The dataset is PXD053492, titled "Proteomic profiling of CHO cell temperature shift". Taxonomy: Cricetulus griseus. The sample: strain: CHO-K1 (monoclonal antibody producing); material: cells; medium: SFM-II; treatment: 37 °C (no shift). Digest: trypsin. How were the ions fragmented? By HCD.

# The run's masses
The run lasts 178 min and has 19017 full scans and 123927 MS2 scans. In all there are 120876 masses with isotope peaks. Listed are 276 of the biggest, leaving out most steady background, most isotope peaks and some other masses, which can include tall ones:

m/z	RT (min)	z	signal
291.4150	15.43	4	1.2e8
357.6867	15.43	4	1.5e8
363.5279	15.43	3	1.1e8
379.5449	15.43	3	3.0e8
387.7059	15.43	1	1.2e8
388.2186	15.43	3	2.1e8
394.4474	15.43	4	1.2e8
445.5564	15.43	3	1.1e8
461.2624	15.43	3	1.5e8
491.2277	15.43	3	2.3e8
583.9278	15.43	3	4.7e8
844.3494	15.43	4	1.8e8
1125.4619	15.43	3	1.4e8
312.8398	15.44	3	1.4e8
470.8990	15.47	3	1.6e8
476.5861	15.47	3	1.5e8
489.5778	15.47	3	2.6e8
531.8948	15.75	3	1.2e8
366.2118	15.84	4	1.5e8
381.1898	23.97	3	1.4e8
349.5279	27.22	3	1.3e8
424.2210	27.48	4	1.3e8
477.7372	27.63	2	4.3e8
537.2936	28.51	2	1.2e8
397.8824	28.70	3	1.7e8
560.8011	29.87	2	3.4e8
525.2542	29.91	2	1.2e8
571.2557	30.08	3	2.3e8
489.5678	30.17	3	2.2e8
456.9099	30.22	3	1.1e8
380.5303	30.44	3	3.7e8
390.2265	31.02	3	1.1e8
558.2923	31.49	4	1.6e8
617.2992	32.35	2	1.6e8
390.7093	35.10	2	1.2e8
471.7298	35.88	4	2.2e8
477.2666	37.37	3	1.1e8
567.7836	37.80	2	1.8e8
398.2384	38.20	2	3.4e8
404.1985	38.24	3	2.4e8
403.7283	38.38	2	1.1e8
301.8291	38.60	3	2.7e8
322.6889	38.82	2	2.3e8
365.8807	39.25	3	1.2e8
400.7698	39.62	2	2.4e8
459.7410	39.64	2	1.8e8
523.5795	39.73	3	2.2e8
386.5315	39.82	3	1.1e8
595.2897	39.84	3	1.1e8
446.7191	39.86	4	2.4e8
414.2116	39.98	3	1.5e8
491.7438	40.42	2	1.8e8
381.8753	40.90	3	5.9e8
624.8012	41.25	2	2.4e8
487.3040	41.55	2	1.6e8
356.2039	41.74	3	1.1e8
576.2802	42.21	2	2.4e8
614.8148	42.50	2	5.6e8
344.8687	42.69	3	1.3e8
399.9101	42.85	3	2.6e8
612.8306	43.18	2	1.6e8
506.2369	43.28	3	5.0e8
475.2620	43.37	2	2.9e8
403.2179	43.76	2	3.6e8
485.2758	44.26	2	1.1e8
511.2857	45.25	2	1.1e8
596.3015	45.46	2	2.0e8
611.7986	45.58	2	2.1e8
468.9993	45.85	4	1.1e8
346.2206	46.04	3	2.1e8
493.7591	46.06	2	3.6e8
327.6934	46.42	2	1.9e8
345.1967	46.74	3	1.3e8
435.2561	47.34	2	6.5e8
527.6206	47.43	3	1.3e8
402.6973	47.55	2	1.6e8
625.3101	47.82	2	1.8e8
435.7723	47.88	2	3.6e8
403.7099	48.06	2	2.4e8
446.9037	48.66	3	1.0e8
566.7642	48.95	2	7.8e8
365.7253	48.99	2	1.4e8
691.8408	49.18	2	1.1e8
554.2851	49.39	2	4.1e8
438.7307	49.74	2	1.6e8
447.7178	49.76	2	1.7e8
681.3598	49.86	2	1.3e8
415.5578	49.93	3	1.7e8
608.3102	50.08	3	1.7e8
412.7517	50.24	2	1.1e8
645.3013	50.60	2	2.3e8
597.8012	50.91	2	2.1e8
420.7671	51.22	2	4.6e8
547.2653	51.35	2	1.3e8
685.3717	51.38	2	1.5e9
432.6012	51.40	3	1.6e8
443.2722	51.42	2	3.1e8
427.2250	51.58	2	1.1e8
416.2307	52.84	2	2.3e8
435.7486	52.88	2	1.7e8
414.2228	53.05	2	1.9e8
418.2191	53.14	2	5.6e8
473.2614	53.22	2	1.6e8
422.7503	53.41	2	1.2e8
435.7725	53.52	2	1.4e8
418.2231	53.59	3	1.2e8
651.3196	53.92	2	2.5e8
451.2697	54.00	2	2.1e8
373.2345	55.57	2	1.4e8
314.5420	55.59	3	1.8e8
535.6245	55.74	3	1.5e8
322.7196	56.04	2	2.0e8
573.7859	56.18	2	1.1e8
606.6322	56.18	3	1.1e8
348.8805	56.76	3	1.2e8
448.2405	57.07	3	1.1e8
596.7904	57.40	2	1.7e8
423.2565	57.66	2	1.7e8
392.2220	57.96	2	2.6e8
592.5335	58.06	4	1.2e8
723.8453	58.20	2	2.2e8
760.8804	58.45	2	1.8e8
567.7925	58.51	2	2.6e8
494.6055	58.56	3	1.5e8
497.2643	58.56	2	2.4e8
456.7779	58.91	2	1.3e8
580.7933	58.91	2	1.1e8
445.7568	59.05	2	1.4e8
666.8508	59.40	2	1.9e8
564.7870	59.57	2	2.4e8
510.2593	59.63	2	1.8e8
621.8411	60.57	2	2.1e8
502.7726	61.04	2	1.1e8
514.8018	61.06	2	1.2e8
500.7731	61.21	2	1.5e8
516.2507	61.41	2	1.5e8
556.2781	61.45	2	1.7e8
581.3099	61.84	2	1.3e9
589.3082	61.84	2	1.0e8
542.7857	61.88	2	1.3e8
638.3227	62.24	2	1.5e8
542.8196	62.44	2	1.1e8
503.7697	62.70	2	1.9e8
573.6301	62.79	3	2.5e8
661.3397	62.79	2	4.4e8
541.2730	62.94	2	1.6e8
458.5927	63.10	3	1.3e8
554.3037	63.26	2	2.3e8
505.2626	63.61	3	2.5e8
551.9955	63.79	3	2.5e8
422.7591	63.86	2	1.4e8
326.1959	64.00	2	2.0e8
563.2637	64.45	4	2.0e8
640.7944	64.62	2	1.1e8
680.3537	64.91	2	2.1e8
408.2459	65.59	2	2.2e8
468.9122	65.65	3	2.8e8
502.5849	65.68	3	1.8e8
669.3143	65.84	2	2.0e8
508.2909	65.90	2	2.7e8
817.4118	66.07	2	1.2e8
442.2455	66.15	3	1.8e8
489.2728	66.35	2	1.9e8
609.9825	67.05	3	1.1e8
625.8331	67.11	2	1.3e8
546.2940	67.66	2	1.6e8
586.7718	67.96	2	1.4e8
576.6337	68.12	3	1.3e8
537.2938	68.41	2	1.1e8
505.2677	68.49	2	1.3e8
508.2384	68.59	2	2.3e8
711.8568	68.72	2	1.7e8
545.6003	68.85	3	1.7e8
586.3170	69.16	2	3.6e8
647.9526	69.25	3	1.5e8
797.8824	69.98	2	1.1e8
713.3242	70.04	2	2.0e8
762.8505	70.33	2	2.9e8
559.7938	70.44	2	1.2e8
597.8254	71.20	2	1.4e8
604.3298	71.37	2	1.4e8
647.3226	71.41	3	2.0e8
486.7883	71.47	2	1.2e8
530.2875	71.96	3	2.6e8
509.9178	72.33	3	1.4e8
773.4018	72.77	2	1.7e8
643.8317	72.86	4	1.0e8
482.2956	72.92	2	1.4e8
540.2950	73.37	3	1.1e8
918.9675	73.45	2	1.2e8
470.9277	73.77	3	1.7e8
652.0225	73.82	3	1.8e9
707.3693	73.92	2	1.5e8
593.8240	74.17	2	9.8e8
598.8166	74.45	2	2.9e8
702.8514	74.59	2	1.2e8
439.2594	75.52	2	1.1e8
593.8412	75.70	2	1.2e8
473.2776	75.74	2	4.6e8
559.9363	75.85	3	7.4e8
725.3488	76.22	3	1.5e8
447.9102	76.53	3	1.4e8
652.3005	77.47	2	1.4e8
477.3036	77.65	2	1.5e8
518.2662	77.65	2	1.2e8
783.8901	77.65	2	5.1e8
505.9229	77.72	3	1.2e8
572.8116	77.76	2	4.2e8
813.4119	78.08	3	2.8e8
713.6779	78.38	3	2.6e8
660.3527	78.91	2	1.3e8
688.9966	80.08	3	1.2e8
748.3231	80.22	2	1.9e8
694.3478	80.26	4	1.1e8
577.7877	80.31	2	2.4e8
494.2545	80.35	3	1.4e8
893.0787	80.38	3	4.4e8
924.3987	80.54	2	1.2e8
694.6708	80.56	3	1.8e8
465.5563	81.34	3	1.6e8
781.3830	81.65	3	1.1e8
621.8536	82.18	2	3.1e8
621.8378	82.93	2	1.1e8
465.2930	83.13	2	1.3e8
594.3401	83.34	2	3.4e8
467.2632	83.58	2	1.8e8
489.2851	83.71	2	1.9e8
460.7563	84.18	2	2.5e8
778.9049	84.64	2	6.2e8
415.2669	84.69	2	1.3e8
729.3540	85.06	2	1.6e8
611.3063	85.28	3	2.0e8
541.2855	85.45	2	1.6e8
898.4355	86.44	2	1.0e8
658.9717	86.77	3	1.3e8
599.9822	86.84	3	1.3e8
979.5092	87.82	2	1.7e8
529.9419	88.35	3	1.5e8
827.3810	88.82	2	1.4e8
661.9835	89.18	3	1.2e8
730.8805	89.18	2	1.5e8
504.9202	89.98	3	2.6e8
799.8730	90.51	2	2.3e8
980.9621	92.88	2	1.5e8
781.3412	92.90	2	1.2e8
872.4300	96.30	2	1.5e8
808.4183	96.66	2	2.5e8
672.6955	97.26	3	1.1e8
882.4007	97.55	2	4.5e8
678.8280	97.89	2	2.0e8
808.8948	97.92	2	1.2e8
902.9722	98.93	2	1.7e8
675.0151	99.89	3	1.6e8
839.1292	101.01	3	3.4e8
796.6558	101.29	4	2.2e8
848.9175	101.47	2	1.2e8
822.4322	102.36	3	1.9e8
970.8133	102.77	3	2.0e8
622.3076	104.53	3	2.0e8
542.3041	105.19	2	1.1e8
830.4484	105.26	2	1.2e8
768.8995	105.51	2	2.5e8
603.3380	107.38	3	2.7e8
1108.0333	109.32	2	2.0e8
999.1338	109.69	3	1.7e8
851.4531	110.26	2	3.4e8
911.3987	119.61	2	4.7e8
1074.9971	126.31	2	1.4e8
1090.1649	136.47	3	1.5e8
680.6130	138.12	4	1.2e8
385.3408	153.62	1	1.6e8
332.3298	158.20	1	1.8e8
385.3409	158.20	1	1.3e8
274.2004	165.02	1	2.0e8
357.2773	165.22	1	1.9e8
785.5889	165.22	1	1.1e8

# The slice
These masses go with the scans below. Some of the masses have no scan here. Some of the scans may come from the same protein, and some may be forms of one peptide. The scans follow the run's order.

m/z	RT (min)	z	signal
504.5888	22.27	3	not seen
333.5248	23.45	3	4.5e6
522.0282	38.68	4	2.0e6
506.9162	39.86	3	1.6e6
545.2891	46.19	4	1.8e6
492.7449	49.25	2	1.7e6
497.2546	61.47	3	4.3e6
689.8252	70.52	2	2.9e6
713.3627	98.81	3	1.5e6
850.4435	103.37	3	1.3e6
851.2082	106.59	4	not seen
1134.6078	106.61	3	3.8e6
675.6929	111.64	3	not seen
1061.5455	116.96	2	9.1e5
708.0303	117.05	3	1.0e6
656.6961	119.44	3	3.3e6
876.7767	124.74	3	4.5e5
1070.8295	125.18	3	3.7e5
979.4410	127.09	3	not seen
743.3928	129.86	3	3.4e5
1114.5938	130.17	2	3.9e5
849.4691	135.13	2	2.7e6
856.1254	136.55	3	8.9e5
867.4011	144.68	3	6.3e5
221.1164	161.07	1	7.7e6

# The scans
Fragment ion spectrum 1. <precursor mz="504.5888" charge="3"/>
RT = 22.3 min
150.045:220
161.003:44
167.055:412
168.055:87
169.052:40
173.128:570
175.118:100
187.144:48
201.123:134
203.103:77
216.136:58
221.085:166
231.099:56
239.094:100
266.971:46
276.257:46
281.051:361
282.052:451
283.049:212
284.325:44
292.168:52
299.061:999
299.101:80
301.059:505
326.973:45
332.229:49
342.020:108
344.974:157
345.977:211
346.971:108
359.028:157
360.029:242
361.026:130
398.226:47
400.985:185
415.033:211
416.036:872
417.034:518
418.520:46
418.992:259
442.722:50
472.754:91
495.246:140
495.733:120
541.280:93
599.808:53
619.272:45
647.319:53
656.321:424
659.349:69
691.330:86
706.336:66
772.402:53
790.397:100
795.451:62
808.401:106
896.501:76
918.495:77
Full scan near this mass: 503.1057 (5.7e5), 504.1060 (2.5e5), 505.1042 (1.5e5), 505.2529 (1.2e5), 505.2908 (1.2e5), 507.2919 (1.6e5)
Match: TVTEYKVDEDGKK - firm, 99%
Source protein: Eukaryotic translation initiation factor 3 subunit G (Eif3g, G3H6E1)
Fragment annotation: 173.13 -> a2; 656.32 -> y11(2+); 201.12 -> b2; 790.40 -> y7; 541.28 -> y9(2+); 691.33 -> y6; 918.50 -> y8; 647.32 -> y11-H2O(2+); 332.23 -> y3; 619.27 -> b11(2+)

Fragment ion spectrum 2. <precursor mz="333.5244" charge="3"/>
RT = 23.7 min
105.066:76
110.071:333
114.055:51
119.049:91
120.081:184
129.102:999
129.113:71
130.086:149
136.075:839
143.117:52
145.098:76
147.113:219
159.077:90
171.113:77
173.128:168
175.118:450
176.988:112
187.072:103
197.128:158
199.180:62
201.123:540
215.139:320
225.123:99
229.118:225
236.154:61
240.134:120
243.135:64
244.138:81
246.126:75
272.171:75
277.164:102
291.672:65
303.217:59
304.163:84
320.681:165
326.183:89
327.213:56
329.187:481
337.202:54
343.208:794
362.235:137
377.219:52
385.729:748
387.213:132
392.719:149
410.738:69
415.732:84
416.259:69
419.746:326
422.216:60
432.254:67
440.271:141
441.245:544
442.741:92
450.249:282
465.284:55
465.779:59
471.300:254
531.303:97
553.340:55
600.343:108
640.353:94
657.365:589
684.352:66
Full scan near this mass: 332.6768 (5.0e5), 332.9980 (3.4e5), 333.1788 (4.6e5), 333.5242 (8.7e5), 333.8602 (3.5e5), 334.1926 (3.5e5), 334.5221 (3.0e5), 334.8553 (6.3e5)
Match: VELGEKPAR - firm, 99%
Source protein: Extended synaptotagmin-1 (Esyt1, A0A8C2MCB3)
Fragment annotation: 343.21 -> y3; 385.73 -> y7(2+); 657.37 -> y6; 441.25 -> y8-H2O(2+); 201.12 -> a2; 329.19 -> y6(2+); 175.12 -> y1; 215.14 -> int EL-CO; 450.25 -> y8(2+); 471.30 -> y4; 229.12 -> b2; 600.34 -> y5; 187.07 -> int GE; 225.12 -> int EL-H2O; 159.08 -> int GE-CO; 326.18 -> y3-NH3; 171.11 -> int LG; 129.11 -> imm. R; 291.67 -> y5-H2O(2+); 243.14 -> int EL; 236.15 -> y4(2+); 377.22 -> y7-NH3(2+); 143.12 -> int LG-CO

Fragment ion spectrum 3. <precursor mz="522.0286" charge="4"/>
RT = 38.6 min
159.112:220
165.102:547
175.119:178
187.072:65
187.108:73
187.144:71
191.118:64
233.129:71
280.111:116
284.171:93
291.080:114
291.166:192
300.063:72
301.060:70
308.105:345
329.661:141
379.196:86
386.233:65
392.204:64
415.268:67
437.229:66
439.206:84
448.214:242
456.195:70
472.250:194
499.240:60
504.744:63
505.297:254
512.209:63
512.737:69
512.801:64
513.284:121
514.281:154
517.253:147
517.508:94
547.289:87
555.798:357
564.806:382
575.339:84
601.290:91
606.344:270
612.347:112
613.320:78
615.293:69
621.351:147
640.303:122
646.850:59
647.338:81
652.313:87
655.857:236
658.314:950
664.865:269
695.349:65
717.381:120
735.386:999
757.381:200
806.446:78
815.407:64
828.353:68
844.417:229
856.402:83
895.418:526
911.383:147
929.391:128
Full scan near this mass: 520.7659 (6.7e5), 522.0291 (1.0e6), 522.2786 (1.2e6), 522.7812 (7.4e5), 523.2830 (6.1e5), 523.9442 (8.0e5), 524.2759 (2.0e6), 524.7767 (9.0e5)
Match: KGTKPPSPYATLSVGETSHK - firm, 99%
Source protein: Extended synaptotagmin-1 (Esyt1, A0A8C2MCB3)
Fragment annotation: 658.31 -> y6; 564.81 -> b11(2+); 555.80 -> b11-H2O(2+); 664.87 -> b13(2+); 655.86 -> b13-H2O(2+); 844.42 -> y8; 757.38 -> y7; 472.25 -> y4; 514.28 -> b10(2+); 621.35 -> b12(2+); 329.66 -> y6(2+); 640.30 -> y6-H2O; 612.35 -> b12-H2O(2+); 284.17 -> y2; 601.29 -> y5; 379.20 -> y7(2+); 415.27 -> b4; 695.35 -> y13(2+)
Looks chimeric with: FC[Carbamidomethyl]ETTIGSK (2+, m/z 521.74): 291.17 -> y3; 308.11 -> b2; 505.30 -> y5; 606.34 -> y6; 735.39 -> y7; 895.42 -> y8

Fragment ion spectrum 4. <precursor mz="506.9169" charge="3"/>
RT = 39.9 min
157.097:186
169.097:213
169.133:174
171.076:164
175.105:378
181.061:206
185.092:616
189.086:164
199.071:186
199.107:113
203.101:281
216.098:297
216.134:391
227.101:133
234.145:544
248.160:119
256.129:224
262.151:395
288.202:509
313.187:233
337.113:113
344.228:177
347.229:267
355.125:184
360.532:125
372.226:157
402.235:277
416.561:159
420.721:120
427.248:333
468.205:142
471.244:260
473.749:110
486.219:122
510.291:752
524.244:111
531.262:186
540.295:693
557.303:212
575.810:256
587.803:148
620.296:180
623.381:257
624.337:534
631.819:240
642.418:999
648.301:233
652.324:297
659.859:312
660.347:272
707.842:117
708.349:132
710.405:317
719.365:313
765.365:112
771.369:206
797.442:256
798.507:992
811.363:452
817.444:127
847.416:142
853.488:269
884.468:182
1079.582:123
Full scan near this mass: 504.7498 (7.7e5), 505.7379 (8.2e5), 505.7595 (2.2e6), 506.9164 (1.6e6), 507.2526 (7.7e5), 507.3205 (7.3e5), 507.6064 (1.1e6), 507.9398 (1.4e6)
Match: SQELDVQVKDDSR - good, 90%
Source protein: Extended synaptotagmin-1 (Esyt1, A0A8C2MCB3)
Fragment annotation: 262.15 -> y2; 719.37 -> y6; 216.10 -> b2; 652.32 -> y11(2+); 199.07 -> b2-NH3; 531.26 -> y9(2+); 620.30 -> y5; 587.80 -> y10(2+); 847.42 -> y7; 708.35 -> y12-NH3(2+)+i; 707.84 -> y12-NH3(2+); 473.75 -> y8(2+)

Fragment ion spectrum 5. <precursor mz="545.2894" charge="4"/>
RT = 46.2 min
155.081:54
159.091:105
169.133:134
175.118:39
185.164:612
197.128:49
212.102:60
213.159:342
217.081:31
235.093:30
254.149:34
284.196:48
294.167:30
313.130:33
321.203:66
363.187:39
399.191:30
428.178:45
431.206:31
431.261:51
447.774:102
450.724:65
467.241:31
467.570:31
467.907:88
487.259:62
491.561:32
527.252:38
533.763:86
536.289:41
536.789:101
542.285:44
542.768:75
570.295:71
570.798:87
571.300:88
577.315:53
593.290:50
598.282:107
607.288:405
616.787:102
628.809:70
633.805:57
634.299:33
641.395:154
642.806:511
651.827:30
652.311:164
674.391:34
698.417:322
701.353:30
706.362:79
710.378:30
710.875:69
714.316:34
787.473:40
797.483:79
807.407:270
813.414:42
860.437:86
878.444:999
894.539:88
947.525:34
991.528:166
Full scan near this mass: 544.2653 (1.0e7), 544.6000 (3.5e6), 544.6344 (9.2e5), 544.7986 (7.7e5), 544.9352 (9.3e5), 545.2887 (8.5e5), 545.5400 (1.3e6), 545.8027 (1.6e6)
Match: HRLPHGDSPSEAPVGPLGQVK - firm, 99%
Source protein: Extended synaptotagmin-1 (Esyt1, A0A8C2MCB3)
Fragment annotation: 642.81 -> b12(2+); 607.29 -> b11(2+); 698.42 -> y7; 641.40 -> y6; 598.28 -> b11-H2O(2+); 447.77 -> y9(2+); 894.54 -> y9; 533.76 -> b10-H2O(2+); 797.48 -> y8; 542.77 -> b10(2+); 321.20 -> y6(2+); 450.72 -> b8(2+); 633.81 -> b12-H2O(2+); 431.26 -> y4; 813.41 -> b7; 254.15 -> int PVG; 634.30 -> b12-NH3(2+); 294.17 -> b2

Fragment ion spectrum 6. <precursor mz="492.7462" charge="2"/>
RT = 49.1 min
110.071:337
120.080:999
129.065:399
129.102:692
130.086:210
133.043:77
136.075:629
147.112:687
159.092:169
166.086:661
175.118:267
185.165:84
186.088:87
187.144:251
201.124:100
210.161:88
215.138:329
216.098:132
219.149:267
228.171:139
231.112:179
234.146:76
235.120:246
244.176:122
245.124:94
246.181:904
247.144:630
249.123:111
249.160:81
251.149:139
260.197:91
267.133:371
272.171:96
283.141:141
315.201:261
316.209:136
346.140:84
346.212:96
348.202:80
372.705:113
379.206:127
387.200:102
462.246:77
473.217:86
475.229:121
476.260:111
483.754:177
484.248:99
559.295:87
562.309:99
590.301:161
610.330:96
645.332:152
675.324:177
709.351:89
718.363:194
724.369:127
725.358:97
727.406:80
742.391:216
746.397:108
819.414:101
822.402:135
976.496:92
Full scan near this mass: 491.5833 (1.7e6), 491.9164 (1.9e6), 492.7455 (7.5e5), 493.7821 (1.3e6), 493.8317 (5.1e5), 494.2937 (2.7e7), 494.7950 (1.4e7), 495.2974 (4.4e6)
Match: GANPHLQTF - firm, 99%
Source protein: Extended synaptotagmin-1 (Esyt1, A0A8C2MCB3)
Fragment annotation: 120.08 -> imm. F; 166.09 -> y1; 129.07 -> b2; 267.13 -> y2; 110.07 -> imm. H; 742.39 -> y6; 718.36 -> b7; 590.30 -> b6; 645.33 -> y5; 283.14 -> int ANP; 724.37 -> y6-H2O; 379.21 -> int HLQ; 476.26 -> int PHLQ; 249.12 -> y2-H2O; 819.41 -> b8; 562.31 -> a6; 725.36 -> y6-NH3; 348.20 -> int PHL; 462.25 -> int NPHL

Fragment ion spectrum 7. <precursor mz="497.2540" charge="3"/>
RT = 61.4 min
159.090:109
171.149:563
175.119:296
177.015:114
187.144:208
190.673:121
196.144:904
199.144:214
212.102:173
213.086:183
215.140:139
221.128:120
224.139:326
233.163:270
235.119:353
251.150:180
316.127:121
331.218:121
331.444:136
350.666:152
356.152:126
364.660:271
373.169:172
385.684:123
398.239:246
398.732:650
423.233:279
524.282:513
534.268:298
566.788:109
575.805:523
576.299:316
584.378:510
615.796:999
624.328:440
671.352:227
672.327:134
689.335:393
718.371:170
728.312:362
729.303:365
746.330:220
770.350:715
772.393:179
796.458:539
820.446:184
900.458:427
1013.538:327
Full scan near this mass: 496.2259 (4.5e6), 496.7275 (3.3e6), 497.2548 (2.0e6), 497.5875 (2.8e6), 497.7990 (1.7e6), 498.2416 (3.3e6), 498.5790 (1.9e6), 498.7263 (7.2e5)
Compared with scan 6, this peptide measures about 505.26 Da heavier. Recurring here: that scan's b7. Shifted by that mass: scan 6's y1 to 671.35 (y5 here), y2 to 772.39 (y6 here).
Match: GANPHLQTFTFTR - firm, 99%
Source protein: Extended synaptotagmin-1 (Esyt1, A0A8C2MCB3)
Fragment annotation: 575.81 -> y9(2+); 524.28 -> y4; 624.33 -> y10(2+); 900.46 -> y7; 1013.54 -> y8; 534.27 -> b10(2+); 175.12 -> y1; 423.23 -> y3; 671.35 -> y5; 772.39 -> y6; 718.37 -> b7

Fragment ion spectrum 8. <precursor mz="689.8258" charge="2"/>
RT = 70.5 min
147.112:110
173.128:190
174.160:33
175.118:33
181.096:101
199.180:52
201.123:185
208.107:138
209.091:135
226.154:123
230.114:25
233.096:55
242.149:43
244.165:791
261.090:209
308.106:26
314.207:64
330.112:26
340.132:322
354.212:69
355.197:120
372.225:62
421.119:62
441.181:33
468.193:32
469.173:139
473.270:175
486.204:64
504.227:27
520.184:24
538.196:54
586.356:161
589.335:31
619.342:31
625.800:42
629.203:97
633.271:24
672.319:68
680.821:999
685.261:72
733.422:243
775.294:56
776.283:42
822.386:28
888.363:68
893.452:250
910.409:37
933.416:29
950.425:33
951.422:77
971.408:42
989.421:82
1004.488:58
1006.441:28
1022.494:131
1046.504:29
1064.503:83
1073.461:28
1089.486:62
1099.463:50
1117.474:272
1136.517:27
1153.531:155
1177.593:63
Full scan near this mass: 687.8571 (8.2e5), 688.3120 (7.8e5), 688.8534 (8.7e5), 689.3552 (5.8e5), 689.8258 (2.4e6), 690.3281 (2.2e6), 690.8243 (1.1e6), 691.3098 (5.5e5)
Match: QPMEC[Carbamidomethyl]FLTQPK - firm, 99%
Source protein: Cms small ribosomal subunit 1 (A0A8C2QHQ1)
Fragment annotation: 680.82 -> precursor-H2O(2+); 244.17 -> y2; 340.13 -> b3-NH3; 1117.47 -> b9-H2O; 893.45 -> y7; 733.42 -> y6; 261.09 -> int ME; 473.27 -> y4; 586.36 -> y5; 1153.53 -> y9; 469.17 -> b4-NH3; 208.11 -> b2-H2O; 209.09 -> b2-NH3; 1022.49 -> y8; 226.15 -> y2-H2O; 355.20 -> y3-NH3; 147.11 -> y1; 629.20 -> b5-NH3; 989.42 -> b8-H2O; 354.21 -> y3-H2O; 888.36 -> b7-H2O; 486.20 -> b4; 372.23 -> y3; 421.12 -> int MEC[Carbamidomethyl]; 1004.49 -> y8-H2O; 775.29 -> b6-H2O; 233.10 -> int ME-CO; 625.80 -> y10(2+); 468.19 -> b4-H2O; 1136.52 -> y9-NH3; 308.11 -> int C[Carbamidomethyl]F; 230.11 -> int TQ

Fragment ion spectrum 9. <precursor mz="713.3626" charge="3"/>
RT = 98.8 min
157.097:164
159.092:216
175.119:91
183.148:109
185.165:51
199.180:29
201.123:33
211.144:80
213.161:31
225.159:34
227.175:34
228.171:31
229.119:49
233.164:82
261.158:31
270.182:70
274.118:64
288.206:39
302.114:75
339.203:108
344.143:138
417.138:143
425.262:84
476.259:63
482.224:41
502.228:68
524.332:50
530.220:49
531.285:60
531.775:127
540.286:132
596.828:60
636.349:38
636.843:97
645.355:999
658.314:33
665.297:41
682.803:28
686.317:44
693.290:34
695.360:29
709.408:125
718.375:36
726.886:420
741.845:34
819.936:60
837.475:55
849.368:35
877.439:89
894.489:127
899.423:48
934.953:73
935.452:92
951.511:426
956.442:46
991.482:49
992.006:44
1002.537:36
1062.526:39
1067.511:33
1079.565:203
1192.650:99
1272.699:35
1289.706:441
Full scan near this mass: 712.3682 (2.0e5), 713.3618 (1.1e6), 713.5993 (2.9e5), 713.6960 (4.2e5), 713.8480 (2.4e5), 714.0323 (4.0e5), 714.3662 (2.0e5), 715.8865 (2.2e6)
Match: GVLDDWYPLQGGQGQVHLR - firm, 99%
Source protein: Extended synaptotagmin-1 (Esyt1, A0A8C2MCB3)
Fragment annotation: 645.36 -> y12(2+); 1289.71 -> y12; 951.51 -> y9; 726.89 -> y13(2+); 159.09 -> imm. W; 1079.57 -> y10; 157.10 -> b2; 417.14 -> int DDW; 344.14 -> int LDD; 540.29 -> y10(2+); 894.49 -> y8; 531.78 -> y10-NH3(2+); 709.41 -> y6; 183.15 -> int PL-CO; 339.20 -> int PLQ; 1192.65 -> y11; 636.84 -> y12-NH3(2+); 935.45 -> y16(2+)+i; 175.12 -> y1; 877.44 -> y15(2+); 425.26 -> y3; 211.14 -> int PL; 302.11 -> int DW; 934.95 -> y16(2+); 270.18 -> b3; 274.12 -> int DW-CO; 476.26 -> y9(2+); 596.83 -> y11(2+); 819.94 -> y14(2+); 837.48 -> y7; 185.17 -> int VL-CO; 524.33 -> y4; 530.22 -> int LDDW; 229.12 -> int LD; 991.48 -> y17(2+); 686.32 -> b6; 482.22 -> b5-H2O; 288.21 -> y2; 718.38 -> y13-NH3(2+); 849.37 -> b7; 201.12 -> int LD-CO; 658.31 -> a6; 213.16 -> int VL

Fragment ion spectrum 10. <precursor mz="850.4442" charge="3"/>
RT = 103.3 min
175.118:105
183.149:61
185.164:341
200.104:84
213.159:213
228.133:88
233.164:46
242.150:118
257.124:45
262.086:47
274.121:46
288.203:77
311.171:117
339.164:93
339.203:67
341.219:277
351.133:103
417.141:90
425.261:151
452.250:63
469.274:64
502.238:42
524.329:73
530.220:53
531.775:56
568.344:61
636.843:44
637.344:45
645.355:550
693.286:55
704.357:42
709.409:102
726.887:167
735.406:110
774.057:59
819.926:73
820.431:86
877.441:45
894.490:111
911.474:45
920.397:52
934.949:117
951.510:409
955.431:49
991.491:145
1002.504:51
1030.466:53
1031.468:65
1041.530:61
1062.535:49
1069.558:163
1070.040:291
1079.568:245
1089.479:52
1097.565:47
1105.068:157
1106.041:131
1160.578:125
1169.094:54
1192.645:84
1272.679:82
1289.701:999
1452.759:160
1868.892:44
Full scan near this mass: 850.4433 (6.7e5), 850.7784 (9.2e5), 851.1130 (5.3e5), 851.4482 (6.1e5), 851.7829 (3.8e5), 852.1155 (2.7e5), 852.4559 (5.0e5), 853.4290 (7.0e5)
Against scan 9, the neutral mass is about 411.24 Da heavier. Recurring here: scan 9's y11, y12, y12(2+), y13(2+), y14(2+), y15(2+), y16(2+) and y17(2+). Shifted by that mass: that scan's b2 to 568.34 (b6 here), b6 to 1097.57 (b10 here).
Match: VLQAGVLDDWYPLQGGQGQVHLR - firm, 99%
Source protein: Extended synaptotagmin-1 (Esyt1, A0A8C2MCB3)
Fragment annotation: 1289.70 -> y12; 645.36 -> y12(2+); 951.51 -> y9; 185.16 -> a2; 341.22 -> b3; 1079.57 -> y10; 213.16 -> b2; 726.89 -> y13(2+); 1069.56 -> a10; 1452.76 -> y13; 1105.07 -> y20(2+); 425.26 -> y3; 991.49 -> y17(2+); 1160.58 -> y21-NH3(2+); 242.15 -> int LQ; 934.95 -> y16(2+); 894.49 -> y8; 175.12 -> y1; 709.41 -> y6; 417.14 -> int DDW; 228.13 -> int QV; 820.43 -> y7-NH3; 200.10 -> int QA; 1192.65 -> y11; 1272.68 -> y12-NH3; 288.20 -> y2; 524.33 -> y4; 819.93 -> y14(2+); 339.20 -> int PLQ; 469.27 -> b5; 452.25 -> b5-NH3; 568.34 -> b6; 531.78 -> y10-NH3(2+); 1169.09 -> y21(2+); 530.22 -> int LDDW; 1062.54 -> y10-NH3; 1097.57 -> b10; 911.47 -> b9; 637.34 -> y12-NH3(2+)+i; 877.44 -> y15(2+); 257.12 -> int QAG; 636.84 -> y12-NH3(2+); 1868.89 -> y16

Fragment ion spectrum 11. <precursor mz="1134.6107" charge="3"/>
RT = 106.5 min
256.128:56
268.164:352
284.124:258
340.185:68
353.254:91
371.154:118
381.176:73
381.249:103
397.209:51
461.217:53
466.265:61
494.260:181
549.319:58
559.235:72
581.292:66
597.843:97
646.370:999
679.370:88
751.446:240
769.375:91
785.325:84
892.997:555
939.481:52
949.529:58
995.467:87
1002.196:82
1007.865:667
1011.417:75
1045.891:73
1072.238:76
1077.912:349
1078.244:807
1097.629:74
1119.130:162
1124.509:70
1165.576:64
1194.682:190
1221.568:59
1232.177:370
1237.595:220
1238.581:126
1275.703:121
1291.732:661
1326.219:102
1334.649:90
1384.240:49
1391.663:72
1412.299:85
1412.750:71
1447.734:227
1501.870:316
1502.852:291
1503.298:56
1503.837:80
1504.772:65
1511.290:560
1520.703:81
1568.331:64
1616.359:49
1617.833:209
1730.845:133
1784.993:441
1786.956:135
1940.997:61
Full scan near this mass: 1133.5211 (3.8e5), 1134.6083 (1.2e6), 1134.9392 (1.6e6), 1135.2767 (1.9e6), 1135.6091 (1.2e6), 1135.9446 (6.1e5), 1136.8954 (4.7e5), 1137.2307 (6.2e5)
Match: GIPLPTGDTSPEPELLPGEPLPPPKEVINGNVK - good, 90%
Source protein: Eukaryotic translation initiation factor 3 subunit G (Eif3g, G3H6E1)
Fragment annotation: 646.37 -> y12(2+); 1078.24 -> y31(3+)+i; 1291.73 -> y12; 1511.29 -> y29(2+); 893.00 -> y17(2+); 1784.99 -> y17; 1232.18 -> y23(2+); 268.16 -> b3; 1077.91 -> y31(3+); 1501.87 -> y14; 284.12 -> int PGE; 751.45 -> y14(2+); 1617.83 -> b16; 1194.68 -> y11; 494.26 -> int PGEPL; 1119.13 -> y21(2+); 1275.70 -> y24(2+); 371.15 -> int PTGD; 381.25 -> b4; 1326.22 -> y25(2+); 597.84 -> y11(2+); 353.25 -> a4; 1097.63 -> y10; 381.18 -> int PGEP; 559.24 -> int PTGDTS; 1391.66 -> b14; 340.19 -> int PEL; 581.29 -> int PLPTGD; 1165.58 -> b12; 466.27 -> int PLPTG; 949.53 -> y18(2+); 549.32 -> y10(2+); 256.13 -> int PTG; 939.48 -> b10; 397.21 -> int LPGE; 1616.36 -> y31(2+)

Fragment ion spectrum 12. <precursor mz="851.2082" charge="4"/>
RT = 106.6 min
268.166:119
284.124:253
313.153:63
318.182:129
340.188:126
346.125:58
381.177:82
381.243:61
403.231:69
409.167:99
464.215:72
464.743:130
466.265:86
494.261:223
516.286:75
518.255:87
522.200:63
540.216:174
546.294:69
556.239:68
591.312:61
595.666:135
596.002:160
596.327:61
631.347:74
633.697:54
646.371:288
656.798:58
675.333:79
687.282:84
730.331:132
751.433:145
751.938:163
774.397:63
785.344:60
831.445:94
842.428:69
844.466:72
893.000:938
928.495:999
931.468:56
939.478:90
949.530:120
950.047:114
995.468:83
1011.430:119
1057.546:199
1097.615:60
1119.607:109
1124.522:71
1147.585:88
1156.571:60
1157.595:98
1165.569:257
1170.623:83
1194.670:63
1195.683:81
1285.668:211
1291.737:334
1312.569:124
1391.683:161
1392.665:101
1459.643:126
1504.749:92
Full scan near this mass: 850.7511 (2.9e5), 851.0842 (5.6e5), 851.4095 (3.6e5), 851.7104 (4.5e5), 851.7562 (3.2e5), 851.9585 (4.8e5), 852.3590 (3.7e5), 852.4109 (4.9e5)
Same neutral mass as scan 11, in a different charge state and at about the same time. The peaks in common include that scan's b14, y10, y11, y12, y12(2+), y14(2+), y17(2+) and y18(2+).
Match: GIPLPTGDTSPEPELLPGEPLPPPKEVINGNVK - good, 90%
Source protein: Eukaryotic translation initiation factor 3 subunit G (Eif3g, G3H6E1)
Fragment annotation: 893.00 -> y17(2+); 1291.74 -> y12; 646.37 -> y12(2+); 1165.57 -> b12; 284.12 -> int PGE; 494.26 -> int PGEPL; 751.94 -> y14(2+)+i; 1391.68 -> b14; 596.00 -> y17(3+)+i; 751.43 -> y14(2+); 595.67 -> y17(3+); 340.19 -> int PEL; 949.53 -> y18(2+); 268.17 -> b3; 1504.75 -> b15; 939.48 -> b10; 1147.59 -> b12-H2O; 466.27 -> int PLPTG; 381.18 -> int PGEP; 1195.68 -> y11+i; 844.47 -> y16(2+); 1194.67 -> y11; 381.24 -> b4; 591.31 -> int PGEPLP; 1097.62 -> y10

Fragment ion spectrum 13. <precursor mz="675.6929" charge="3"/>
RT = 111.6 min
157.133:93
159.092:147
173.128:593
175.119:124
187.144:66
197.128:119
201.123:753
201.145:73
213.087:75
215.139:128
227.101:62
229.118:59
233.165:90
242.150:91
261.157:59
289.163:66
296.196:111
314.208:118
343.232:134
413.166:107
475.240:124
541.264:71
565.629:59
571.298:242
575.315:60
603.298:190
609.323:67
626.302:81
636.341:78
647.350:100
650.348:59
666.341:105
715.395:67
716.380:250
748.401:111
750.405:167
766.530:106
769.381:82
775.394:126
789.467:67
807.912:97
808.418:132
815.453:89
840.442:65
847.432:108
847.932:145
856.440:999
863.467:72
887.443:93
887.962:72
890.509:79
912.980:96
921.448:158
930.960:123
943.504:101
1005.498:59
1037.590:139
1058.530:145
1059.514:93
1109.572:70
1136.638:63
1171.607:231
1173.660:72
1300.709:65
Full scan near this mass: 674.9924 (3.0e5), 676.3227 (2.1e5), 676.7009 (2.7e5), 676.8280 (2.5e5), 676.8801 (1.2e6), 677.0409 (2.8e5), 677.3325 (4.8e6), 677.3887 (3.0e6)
Match: SLLPDAEKLDQVLQWNR - firm, 99%
Source protein: Extended synaptotagmin-1 (Esyt1, A0A8C2MCB3)
Fragment annotation: 856.44 -> y14(2+); 201.12 -> b2; 173.13 -> a2; 716.38 -> y5; 571.30 -> y14(3+); 1171.61 -> y9; 603.30 -> y4; 750.41 -> y12(2+); 159.09 -> imm. W; 847.93 -> y14-NH3(2+); 1058.53 -> y8; 808.42 -> y13(2+)+i; 175.12 -> y1; 475.24 -> y3; 314.21 -> b3; 296.20 -> b3-H2O; 847.43 -> y14-H2O(2+); 413.17 -> int PDAE; 943.50 -> y7; 807.91 -> y13(2+); 912.98 -> y15(2+); 242.15 -> int LQ; 815.45 -> y6; 213.09 -> int PD; 541.26 -> int PDAEK; 289.16 -> y2; 229.12 -> int LD

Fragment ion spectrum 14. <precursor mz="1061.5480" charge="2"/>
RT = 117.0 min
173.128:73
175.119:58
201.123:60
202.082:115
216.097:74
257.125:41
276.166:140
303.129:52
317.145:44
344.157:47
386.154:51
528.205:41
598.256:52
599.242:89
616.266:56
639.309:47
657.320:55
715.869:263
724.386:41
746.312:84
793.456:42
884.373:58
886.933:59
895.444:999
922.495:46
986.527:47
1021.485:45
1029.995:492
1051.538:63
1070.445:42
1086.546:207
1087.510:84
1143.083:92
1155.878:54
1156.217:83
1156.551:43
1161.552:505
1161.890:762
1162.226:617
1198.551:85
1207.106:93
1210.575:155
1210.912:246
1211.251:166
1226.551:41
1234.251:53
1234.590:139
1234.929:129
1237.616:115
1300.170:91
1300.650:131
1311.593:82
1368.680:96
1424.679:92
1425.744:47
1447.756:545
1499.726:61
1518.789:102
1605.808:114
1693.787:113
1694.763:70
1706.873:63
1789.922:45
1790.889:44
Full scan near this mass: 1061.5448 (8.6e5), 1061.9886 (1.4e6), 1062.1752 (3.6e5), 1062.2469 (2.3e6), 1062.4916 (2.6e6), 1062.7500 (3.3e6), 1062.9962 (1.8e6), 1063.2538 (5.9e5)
Match: TVSQTSAPIWEESASFLIR - good, 90%
Source protein: Extended synaptotagmin-1 (Esyt1, A0A8C2MCB3)
Fragment annotation: 1447.76 -> y12; 715.87 -> y12-NH3(2+); 1237.62 -> y10; 1605.81 -> y14; 1518.79 -> y13; 173.13 -> a2; 1051.54 -> y9; 1706.87 -> y15; 201.12 -> b2; 175.12 -> y1; 657.32 -> b7-H2O; 922.50 -> y8; 793.46 -> y7; 724.39 -> y12(2+)

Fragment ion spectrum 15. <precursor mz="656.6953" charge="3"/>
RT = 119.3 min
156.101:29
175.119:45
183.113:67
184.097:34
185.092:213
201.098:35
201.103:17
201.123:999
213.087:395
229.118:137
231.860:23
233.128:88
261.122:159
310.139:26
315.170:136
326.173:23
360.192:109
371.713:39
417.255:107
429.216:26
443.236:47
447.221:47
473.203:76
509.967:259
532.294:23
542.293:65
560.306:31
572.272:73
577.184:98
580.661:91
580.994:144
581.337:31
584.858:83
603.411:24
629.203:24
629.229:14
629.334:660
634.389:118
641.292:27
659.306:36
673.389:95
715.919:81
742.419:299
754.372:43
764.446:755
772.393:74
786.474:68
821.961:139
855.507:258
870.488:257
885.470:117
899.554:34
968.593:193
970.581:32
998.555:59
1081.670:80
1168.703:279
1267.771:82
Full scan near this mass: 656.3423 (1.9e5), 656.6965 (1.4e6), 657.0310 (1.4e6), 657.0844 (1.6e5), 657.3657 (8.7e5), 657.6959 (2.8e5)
Match: DLPDPYVSLLLLPDKNR - firm, 99%
Source protein: Extended synaptotagmin-1 (Esyt1, A0A8C2MCB3)
Fragment annotation: 201.12 -> a2; 764.45 -> y13(2+); 629.33 -> y5; 213.09 -> int PD; 742.42 -> y6; 1168.70 -> y10; 855.51 -> y7; 870.49 -> y15(2+); 185.09 -> int PD-CO; 968.59 -> y8; 261.12 -> int PY; 580.99 -> y15(3+)+i; 821.96 -> y14(2+); 229.12 -> b2; 315.17 -> y5(2+); 634.39 -> y11(2+); 360.19 -> int PYV; 417.26 -> y3; 673.39 -> int PYVSLL; 580.66 -> y15(3+); 233.13 -> int PY-CO; 584.86 -> y10(2+); 1267.77 -> y11; 715.92 -> y12(2+); 1081.67 -> y9; 473.20 -> int PDPY; 572.27 -> int PDPYV; 447.22 -> int PYVS; 175.12 -> y1; 371.71 -> y6(2+); 659.31 -> int PDPYVS; 560.31 -> int PYVSL; 310.14 -> int PDP; 326.17 -> b3

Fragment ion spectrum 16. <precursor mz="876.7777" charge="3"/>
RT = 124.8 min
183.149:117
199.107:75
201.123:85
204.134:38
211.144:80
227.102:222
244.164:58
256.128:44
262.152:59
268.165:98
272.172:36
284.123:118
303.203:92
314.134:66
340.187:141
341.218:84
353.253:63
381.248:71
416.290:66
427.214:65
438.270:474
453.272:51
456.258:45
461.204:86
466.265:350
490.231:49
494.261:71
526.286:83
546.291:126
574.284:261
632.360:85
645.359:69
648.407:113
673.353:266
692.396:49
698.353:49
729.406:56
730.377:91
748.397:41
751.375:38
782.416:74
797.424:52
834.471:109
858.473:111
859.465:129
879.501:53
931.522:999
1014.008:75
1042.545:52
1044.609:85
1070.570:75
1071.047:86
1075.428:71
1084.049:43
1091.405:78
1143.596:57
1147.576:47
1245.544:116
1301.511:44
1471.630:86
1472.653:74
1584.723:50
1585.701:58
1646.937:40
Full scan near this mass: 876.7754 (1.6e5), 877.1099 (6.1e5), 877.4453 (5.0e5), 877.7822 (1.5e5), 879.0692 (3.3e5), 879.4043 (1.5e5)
Match: GIPLPTGDTS[Phospho]PEPELLPGEPLPPPK - fair, 80%
Source protein: Eukaryotic translation initiation factor 3 subunit G (Eif3g, G3H6E1), if the peptide is right
Fragment annotation: 931.52 -> y9; 438.27 -> y4; 466.27 -> y9(2+); 227.10 -> int PE; 340.19 -> int PEL; 284.12 -> int PGE; 183.15 -> int IP-CO; 1245.54 -> b12; 648.41 -> y6; 834.47 -> y8; 268.17 -> b3; 1471.63 -> b14; 1044.61 -> y10; 341.22 -> y3; 211.14 -> int IP; 199.11 -> int PT; 381.25 -> b4; 494.26 -> int PGEPL; 353.25 -> a4; 244.16 -> y2; 453.27 -> int PELL; 1584.72 -> b15; 692.40 -> y13(2+); 256.13 -> int PTG; 748.40 -> y14-NH3(2+)

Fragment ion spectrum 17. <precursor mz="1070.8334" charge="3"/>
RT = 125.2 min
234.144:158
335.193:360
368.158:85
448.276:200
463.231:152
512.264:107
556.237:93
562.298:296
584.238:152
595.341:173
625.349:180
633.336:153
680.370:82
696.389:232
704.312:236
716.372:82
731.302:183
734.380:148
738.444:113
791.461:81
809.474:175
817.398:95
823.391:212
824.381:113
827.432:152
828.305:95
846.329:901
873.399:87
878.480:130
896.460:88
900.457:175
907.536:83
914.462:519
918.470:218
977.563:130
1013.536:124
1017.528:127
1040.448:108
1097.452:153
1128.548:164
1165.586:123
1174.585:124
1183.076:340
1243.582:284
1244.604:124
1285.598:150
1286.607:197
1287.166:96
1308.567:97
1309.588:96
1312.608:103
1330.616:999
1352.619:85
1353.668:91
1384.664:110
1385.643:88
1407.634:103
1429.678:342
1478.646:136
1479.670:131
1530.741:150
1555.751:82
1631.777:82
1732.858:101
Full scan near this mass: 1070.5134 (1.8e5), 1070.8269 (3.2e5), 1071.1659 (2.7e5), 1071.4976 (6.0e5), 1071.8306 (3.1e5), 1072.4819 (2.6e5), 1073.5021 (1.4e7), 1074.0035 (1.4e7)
Match: FGYSEFDPPGPNVATTTVSDDVSMTFITSK - firm, 99%
Source protein: Eukaryotic translation initiation factor 3 subunit G (Eif3g, G3H6E1)
Fragment annotation: 1330.62 -> y12; 846.33 -> b7; 914.46 -> y8; 335.19 -> y3; 1429.68 -> y13; 1183.08 -> y23(2+); 562.30 -> int PPGPNV; 1243.58 -> y11; 696.39 -> y6; 448.28 -> y4; 731.30 -> b6; 595.34 -> y5; 1128.55 -> y10; 234.14 -> y2; 1097.45 -> b10; 584.24 -> b5; 463.23 -> int PPGPN; 827.43 -> y7; 1530.74 -> y14; 1478.65 -> b14; 1013.54 -> y9; 1174.59 -> y23-NH3(2+); 1040.45 -> b9; 1407.63 -> b13; 1312.61 -> y12-H2O; 1732.86 -> y16; 1308.57 -> b12; 828.31 -> b7-H2O; 556.24 -> a5; 896.46 -> y8-H2O; 368.16 -> b3; 1631.78 -> y15

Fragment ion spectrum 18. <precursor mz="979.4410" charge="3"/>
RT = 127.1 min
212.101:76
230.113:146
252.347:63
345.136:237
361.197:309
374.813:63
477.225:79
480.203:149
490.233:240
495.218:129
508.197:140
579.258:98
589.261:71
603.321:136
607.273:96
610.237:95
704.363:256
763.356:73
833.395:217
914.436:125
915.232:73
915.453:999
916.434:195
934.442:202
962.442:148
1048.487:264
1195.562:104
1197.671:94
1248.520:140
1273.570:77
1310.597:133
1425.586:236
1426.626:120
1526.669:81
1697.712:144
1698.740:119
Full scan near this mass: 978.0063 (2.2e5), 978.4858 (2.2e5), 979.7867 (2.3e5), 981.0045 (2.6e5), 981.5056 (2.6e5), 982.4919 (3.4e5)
Match: TQDYVVGFTDLGNTDDFNTETLEWR - firm, 99%
Source protein: Thioredoxin domain-containing protein 9 (Txndc9, A0A9J7EVQ7)
Fragment annotation: 361.20 -> y2; 1048.49 -> y8; 704.36 -> y5; 490.23 -> y3; 345.14 -> b3; 1425.59 -> y11; 833.40 -> y6; 934.44 -> y7; 916.43 -> y7-H2O; 480.20 -> a4; 230.11 -> b2; 1697.71 -> y14; 508.20 -> b4; 603.32 -> y4; 1310.60 -> y10; 1195.56 -> y9; 607.27 -> b5; 1526.67 -> y12; 212.10 -> b2-H2O; 763.36 -> b7; 589.26 -> b5-H2O

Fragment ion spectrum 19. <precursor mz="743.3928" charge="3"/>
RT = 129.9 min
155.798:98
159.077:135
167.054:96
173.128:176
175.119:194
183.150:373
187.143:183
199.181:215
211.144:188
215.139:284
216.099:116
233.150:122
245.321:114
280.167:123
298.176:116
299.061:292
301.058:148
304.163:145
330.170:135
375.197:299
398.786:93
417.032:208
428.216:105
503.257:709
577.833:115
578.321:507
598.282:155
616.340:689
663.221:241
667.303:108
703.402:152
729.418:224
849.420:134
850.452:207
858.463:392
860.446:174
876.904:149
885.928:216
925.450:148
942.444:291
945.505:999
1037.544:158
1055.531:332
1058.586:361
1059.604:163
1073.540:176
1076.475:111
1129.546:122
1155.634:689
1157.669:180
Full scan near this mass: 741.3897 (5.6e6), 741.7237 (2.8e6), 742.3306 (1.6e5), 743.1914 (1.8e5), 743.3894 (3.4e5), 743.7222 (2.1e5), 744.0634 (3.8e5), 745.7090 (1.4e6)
Match: GEGTGTLGSISLPLSELLQAER - good, 90%
Source protein: Extended synaptotagmin-1 (Esyt1, A0A8C2MCB3)
Fragment annotation: 945.51 -> y8; 503.26 -> y4; 616.34 -> y5; 1155.63 -> y10; 578.32 -> y10(2+); 858.46 -> y7; 183.15 -> int LP-CO; 1058.59 -> y9; 1055.53 -> b12-H2O; 375.20 -> y3; 942.44 -> b11-H2O; 215.14 -> int TL; 729.42 -> y6; 175.12 -> y1; 211.14 -> int LP; 187.14 -> int TL-CO; 1073.54 -> b12; 598.28 -> b7-H2O; 304.16 -> y2; 159.08 -> a2; 280.17 -> int SLP-H2O; 216.10 -> a3; 298.18 -> int SLP

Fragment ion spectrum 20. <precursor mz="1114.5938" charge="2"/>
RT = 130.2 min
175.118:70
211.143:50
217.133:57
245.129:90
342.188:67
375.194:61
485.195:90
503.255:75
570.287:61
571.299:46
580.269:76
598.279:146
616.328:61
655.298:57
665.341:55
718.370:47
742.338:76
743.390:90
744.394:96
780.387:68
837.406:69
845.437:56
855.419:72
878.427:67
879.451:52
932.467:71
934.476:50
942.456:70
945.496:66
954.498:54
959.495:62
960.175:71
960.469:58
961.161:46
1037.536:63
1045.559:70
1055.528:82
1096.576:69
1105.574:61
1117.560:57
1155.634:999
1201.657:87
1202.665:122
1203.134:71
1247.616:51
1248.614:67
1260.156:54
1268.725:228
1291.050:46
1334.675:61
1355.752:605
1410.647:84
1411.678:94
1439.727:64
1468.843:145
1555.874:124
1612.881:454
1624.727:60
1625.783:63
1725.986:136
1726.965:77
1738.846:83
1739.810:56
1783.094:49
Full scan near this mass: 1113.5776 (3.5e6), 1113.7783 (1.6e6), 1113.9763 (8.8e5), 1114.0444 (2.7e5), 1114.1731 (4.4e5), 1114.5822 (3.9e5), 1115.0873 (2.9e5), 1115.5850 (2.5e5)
The same neutral mass as scan 19, in a different charge state and at about the same time. The peaks in common include scan 19's y1, y3, y4, y8 and y10.
Match: GEGTGTLGSISLPLSELLQAER - firm, 99%
Source protein: Extended synaptotagmin-1 (Esyt1, A0A8C2MCB3)
Fragment annotation: 1155.63 -> y10; 1355.75 -> y12; 1612.88 -> y15; 1268.73 -> y11; 598.28 -> b7-H2O; 1468.84 -> y13; 1725.99 -> y16; 1555.87 -> y14; 485.20 -> b6-H2O; 1055.53 -> b12-H2O; 742.34 -> b9-H2O; 503.26 -> y4; 855.42 -> b10-H2O; 932.47 -> a11; 175.12 -> y1; 942.46 -> b11-H2O; 945.50 -> y8; 1105.57 -> precursor-H2O(2+); 375.19 -> y3; 960.47 -> b11; 655.30 -> b8-H2O; 211.14 -> int LP

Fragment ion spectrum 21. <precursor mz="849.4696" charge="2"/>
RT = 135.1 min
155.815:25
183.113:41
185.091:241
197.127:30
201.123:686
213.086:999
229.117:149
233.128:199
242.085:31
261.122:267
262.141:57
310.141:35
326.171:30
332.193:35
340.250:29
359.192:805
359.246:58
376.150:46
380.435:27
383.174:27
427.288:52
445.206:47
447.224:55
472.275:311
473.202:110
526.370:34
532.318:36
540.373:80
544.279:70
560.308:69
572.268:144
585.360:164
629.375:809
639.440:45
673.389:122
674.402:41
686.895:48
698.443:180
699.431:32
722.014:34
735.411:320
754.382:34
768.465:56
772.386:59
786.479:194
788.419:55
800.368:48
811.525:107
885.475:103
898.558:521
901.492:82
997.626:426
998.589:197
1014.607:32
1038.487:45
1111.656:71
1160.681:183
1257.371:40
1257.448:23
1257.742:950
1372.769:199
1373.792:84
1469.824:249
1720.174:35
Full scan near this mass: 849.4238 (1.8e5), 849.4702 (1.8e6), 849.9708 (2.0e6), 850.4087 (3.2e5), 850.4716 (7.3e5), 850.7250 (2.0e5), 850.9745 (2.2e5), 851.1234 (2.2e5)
Against scan 15, the neutral mass is about 270.14 Da lighter. Shared peaks include scan 15's b2 and b3. Moved by the same mass: that scan's y5 to 359.19 (y3 here), y6 to 472.28 (y4 here), y7 to 585.36 (y5 here), y8 to 698.44 (y6 here), y9 to 811.53 (y7 here).
Match: DLPDPYVSLLLLPDK - firm, 99%
Source protein: Extended synaptotagmin-1 (Esyt1, A0A8C2MCB3)
Fragment annotation: 213.09 -> int PD; 1257.74 -> y11; 629.38 -> y11(2+); 359.19 -> y3; 201.12 -> a2; 898.56 -> y8; 997.63 -> y9; 735.41 -> y13(2+); 472.28 -> y4; 261.12 -> int PY; 1469.82 -> y13; 185.09 -> int PD-CO; 1372.77 -> y12; 233.13 -> int PY-CO; 1160.68 -> y10; 698.44 -> y6; 585.36 -> y5; 229.12 -> b2; 572.27 -> int PDPYV; 673.39 -> int PYVSLL; 473.20 -> int PDPY; 811.53 -> y7; 560.31 -> int PYVSL; 262.14 -> y2; 447.22 -> int PYVS; 427.29 -> int SLLL; 686.90 -> y12(2+); 376.15 -> int DPY; 310.14 -> int PDP; 326.17 -> b3

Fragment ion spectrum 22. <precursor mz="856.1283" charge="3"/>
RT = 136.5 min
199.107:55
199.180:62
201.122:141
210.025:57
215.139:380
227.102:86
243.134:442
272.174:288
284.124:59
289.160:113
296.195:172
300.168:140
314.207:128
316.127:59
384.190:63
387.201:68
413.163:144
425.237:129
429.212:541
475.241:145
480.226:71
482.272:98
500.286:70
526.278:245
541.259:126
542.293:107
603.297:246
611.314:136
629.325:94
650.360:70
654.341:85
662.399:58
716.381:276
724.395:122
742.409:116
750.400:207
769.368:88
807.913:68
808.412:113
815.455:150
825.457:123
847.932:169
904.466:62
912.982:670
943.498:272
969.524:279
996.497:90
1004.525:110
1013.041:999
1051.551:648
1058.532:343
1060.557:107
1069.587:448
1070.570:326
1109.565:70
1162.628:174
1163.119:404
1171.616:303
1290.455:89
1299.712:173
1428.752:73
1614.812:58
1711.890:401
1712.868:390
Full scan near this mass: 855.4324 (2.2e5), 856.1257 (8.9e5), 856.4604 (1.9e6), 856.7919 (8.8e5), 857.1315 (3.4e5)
Relative to scan 13, this peptide measures about 541.31 Da heavier. The peaks in common include that scan's y5, y6, y7, y8, y9, y12(2+), y13(2+) and y15(2+).
Match: LEWLSLLPDAEKLDQVLQWNR - firm, 99%
Source protein: Extended synaptotagmin-1 (Esyt1, A0A8C2MCB3)
Fragment annotation: 1013.04 -> y17(2+); 912.98 -> y15(2+); 429.21 -> b3; 1069.59 -> y18(2+); 243.13 -> b2; 1711.89 -> y14; 215.14 -> a2; 1058.53 -> y8; 1171.62 -> y9; 272.17 -> int WL-CO; 969.52 -> y16(2+); 716.38 -> y5; 943.50 -> y7; 603.30 -> y4; 750.40 -> y12(2+); 1162.63 -> y19(2+); 1299.71 -> y10; 296.20 -> int LSL-H2O; 847.93 -> y14-NH3(2+); 815.46 -> y6; 475.24 -> y3; 413.16 -> int PDAE; 201.12 -> int LS; 300.17 -> int WL; 611.31 -> b5-H2O; 314.21 -> int LSL; 541.26 -> int PDAEK; 724.40 -> b6-H2O; 742.41 -> b6; 289.16 -> y2; 808.41 -> y13(2+)+i; 1004.53 -> y17-NH3(2+); 542.29 -> b4; 629.33 -> b5; 654.34 -> int PDAEKL; 1428.75 -> y11; 500.29 -> int WLSL; 650.36 -> y10(2+); 387.20 -> int WLS; 807.91 -> y13(2+); 904.47 -> y15-NH3(2+); 284.12 -> int PDA; 316.13 -> int EW; 1614.81 -> y13

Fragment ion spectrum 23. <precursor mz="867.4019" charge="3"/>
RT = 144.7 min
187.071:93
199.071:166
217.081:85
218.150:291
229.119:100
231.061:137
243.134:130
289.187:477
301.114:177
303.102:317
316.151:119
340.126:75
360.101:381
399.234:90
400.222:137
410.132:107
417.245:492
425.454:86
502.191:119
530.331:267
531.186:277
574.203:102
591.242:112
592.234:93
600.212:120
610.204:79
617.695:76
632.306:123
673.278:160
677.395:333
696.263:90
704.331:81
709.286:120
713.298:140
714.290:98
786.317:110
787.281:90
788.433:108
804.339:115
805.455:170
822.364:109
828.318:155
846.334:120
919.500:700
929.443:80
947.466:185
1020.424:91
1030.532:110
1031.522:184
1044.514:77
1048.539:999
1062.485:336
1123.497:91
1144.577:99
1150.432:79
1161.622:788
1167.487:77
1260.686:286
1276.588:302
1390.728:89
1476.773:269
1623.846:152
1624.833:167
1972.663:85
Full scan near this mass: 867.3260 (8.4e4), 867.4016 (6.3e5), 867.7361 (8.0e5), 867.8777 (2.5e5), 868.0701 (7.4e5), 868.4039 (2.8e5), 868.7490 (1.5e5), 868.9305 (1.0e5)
Match: [Acetyl]-MEGNGSIDMFSEVIENQFLQAAK - firm, 99%
Source protein: Thioredoxin domain-containing protein 9 (Txndc9, A0A9J7EVQ7)
Fragment annotation: 1048.54 -> y9; 1161.62 -> y10; 919.50 -> y8; 417.25 -> y4; 289.19 -> y3; 677.40 -> y6; 303.10 -> b2; 218.15 -> y2; 1260.69 -> y11; 531.19 -> b5; 1476.77 -> y13; 530.33 -> y5; 1031.52 -> y9-NH3; 301.11 -> int EGN; 805.46 -> y7; 199.07 -> int SE-H2O; 828.32 -> b8-H2O; 1623.85 -> y14; 713.30 -> b7-H2O; 400.22 -> y4-NH3; 243.13 -> int IE; 600.21 -> b6-H2O; 846.33 -> b8; 316.15 -> int SID; 1030.53 -> y9-H2O; 788.43 -> y7-NH3; 229.12 -> int ID; 187.07 -> int EG; 399.23 -> y4-H2O; 217.08 -> int SE

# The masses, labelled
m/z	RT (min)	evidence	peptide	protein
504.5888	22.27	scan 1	TVTEYKVDEDGKK	Eif3g
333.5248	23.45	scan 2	VELGEKPAR	Esyt1
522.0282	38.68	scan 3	KGTKPPSPYATLSVGETSHK	Esyt1
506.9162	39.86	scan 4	SQELDVQVKDDSR	Esyt1
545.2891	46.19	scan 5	HRLPHGDSPSEAPVGPLGQVK	Esyt1
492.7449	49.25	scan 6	GANPHLQTF	Esyt1
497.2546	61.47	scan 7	GANPHLQTFTFTR	Esyt1
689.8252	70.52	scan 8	QPMEC[Carbamidomethyl]FLTQPK	Cms small ribosomal subunit 1 (A0A8C2QHQ1)
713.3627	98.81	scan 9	GVLDDWYPLQGGQGQVHLR	Esyt1
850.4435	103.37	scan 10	VLQAGVLDDWYPLQGGQGQVHLR	Esyt1
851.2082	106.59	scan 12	GIPLPTGDTSPEPELLPGEPLPPPKEVINGNVK	Eif3g
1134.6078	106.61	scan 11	GIPLPTGDTSPEPELLPGEPLPPPKEVINGNVK	Eif3g
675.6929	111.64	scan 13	SLLPDAEKLDQVLQWNR	Esyt1
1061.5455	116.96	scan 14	TVSQTSAPIWEESASFLIR	Esyt1
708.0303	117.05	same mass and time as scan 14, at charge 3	TVSQTSAPIWEESASFLIR	Esyt1
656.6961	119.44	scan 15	DLPDPYVSLLLLPDKNR	Esyt1
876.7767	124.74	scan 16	GIPLPTGDTS[Phospho]PEPELLPGEPLPPPK (uncertain)	Eif3g, if the peptide is right
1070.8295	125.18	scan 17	FGYSEFDPPGPNVATTTVSDDVSMTFITSK	Eif3g
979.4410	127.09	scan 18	TQDYVVGFTDLGNTDDFNTETLEWR	Txndc9
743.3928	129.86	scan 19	GEGTGTLGSISLPLSELLQAER	Esyt1
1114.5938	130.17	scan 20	GEGTGTLGSISLPLSELLQAER	Esyt1
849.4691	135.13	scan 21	DLPDPYVSLLLLPDK	Esyt1
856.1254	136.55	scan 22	LEWLSLLPDAEKLDQVLQWNR	Esyt1
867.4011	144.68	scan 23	[Acetyl]-MEGNGSIDMFSEVIENQFLQAAK	Txndc9
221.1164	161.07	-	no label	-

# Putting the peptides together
- Scans 1, 11, 12 and 17: 3 peptides of Eukaryotic translation initiation factor 3 subunit G (Eif3g, G3H6E1). These scans cover residues 33-78 and 105-134 of its 320 residues. Scan 16 may belong here too.
- Scans 2, 3, 4, 5, 6, 7, 9, 10, 13, 14, 15, 19, 20, 21 and 22: 14 peptides of Extended synaptotagmin-1 (Esyt1, A0A8C2MCB3). These scans cover residues 162-183, 414-457, 529-541, 802-821, 824-842, 855-876, 944-964 and 992-1008 of its 1092 residues.
- Scans 18 and 23: 2 peptides of Thioredoxin domain-containing protein 9 (Txndc9, A0A9J7EVQ7). These scans cover residues 47-69 and 200-224 of its 272 residues.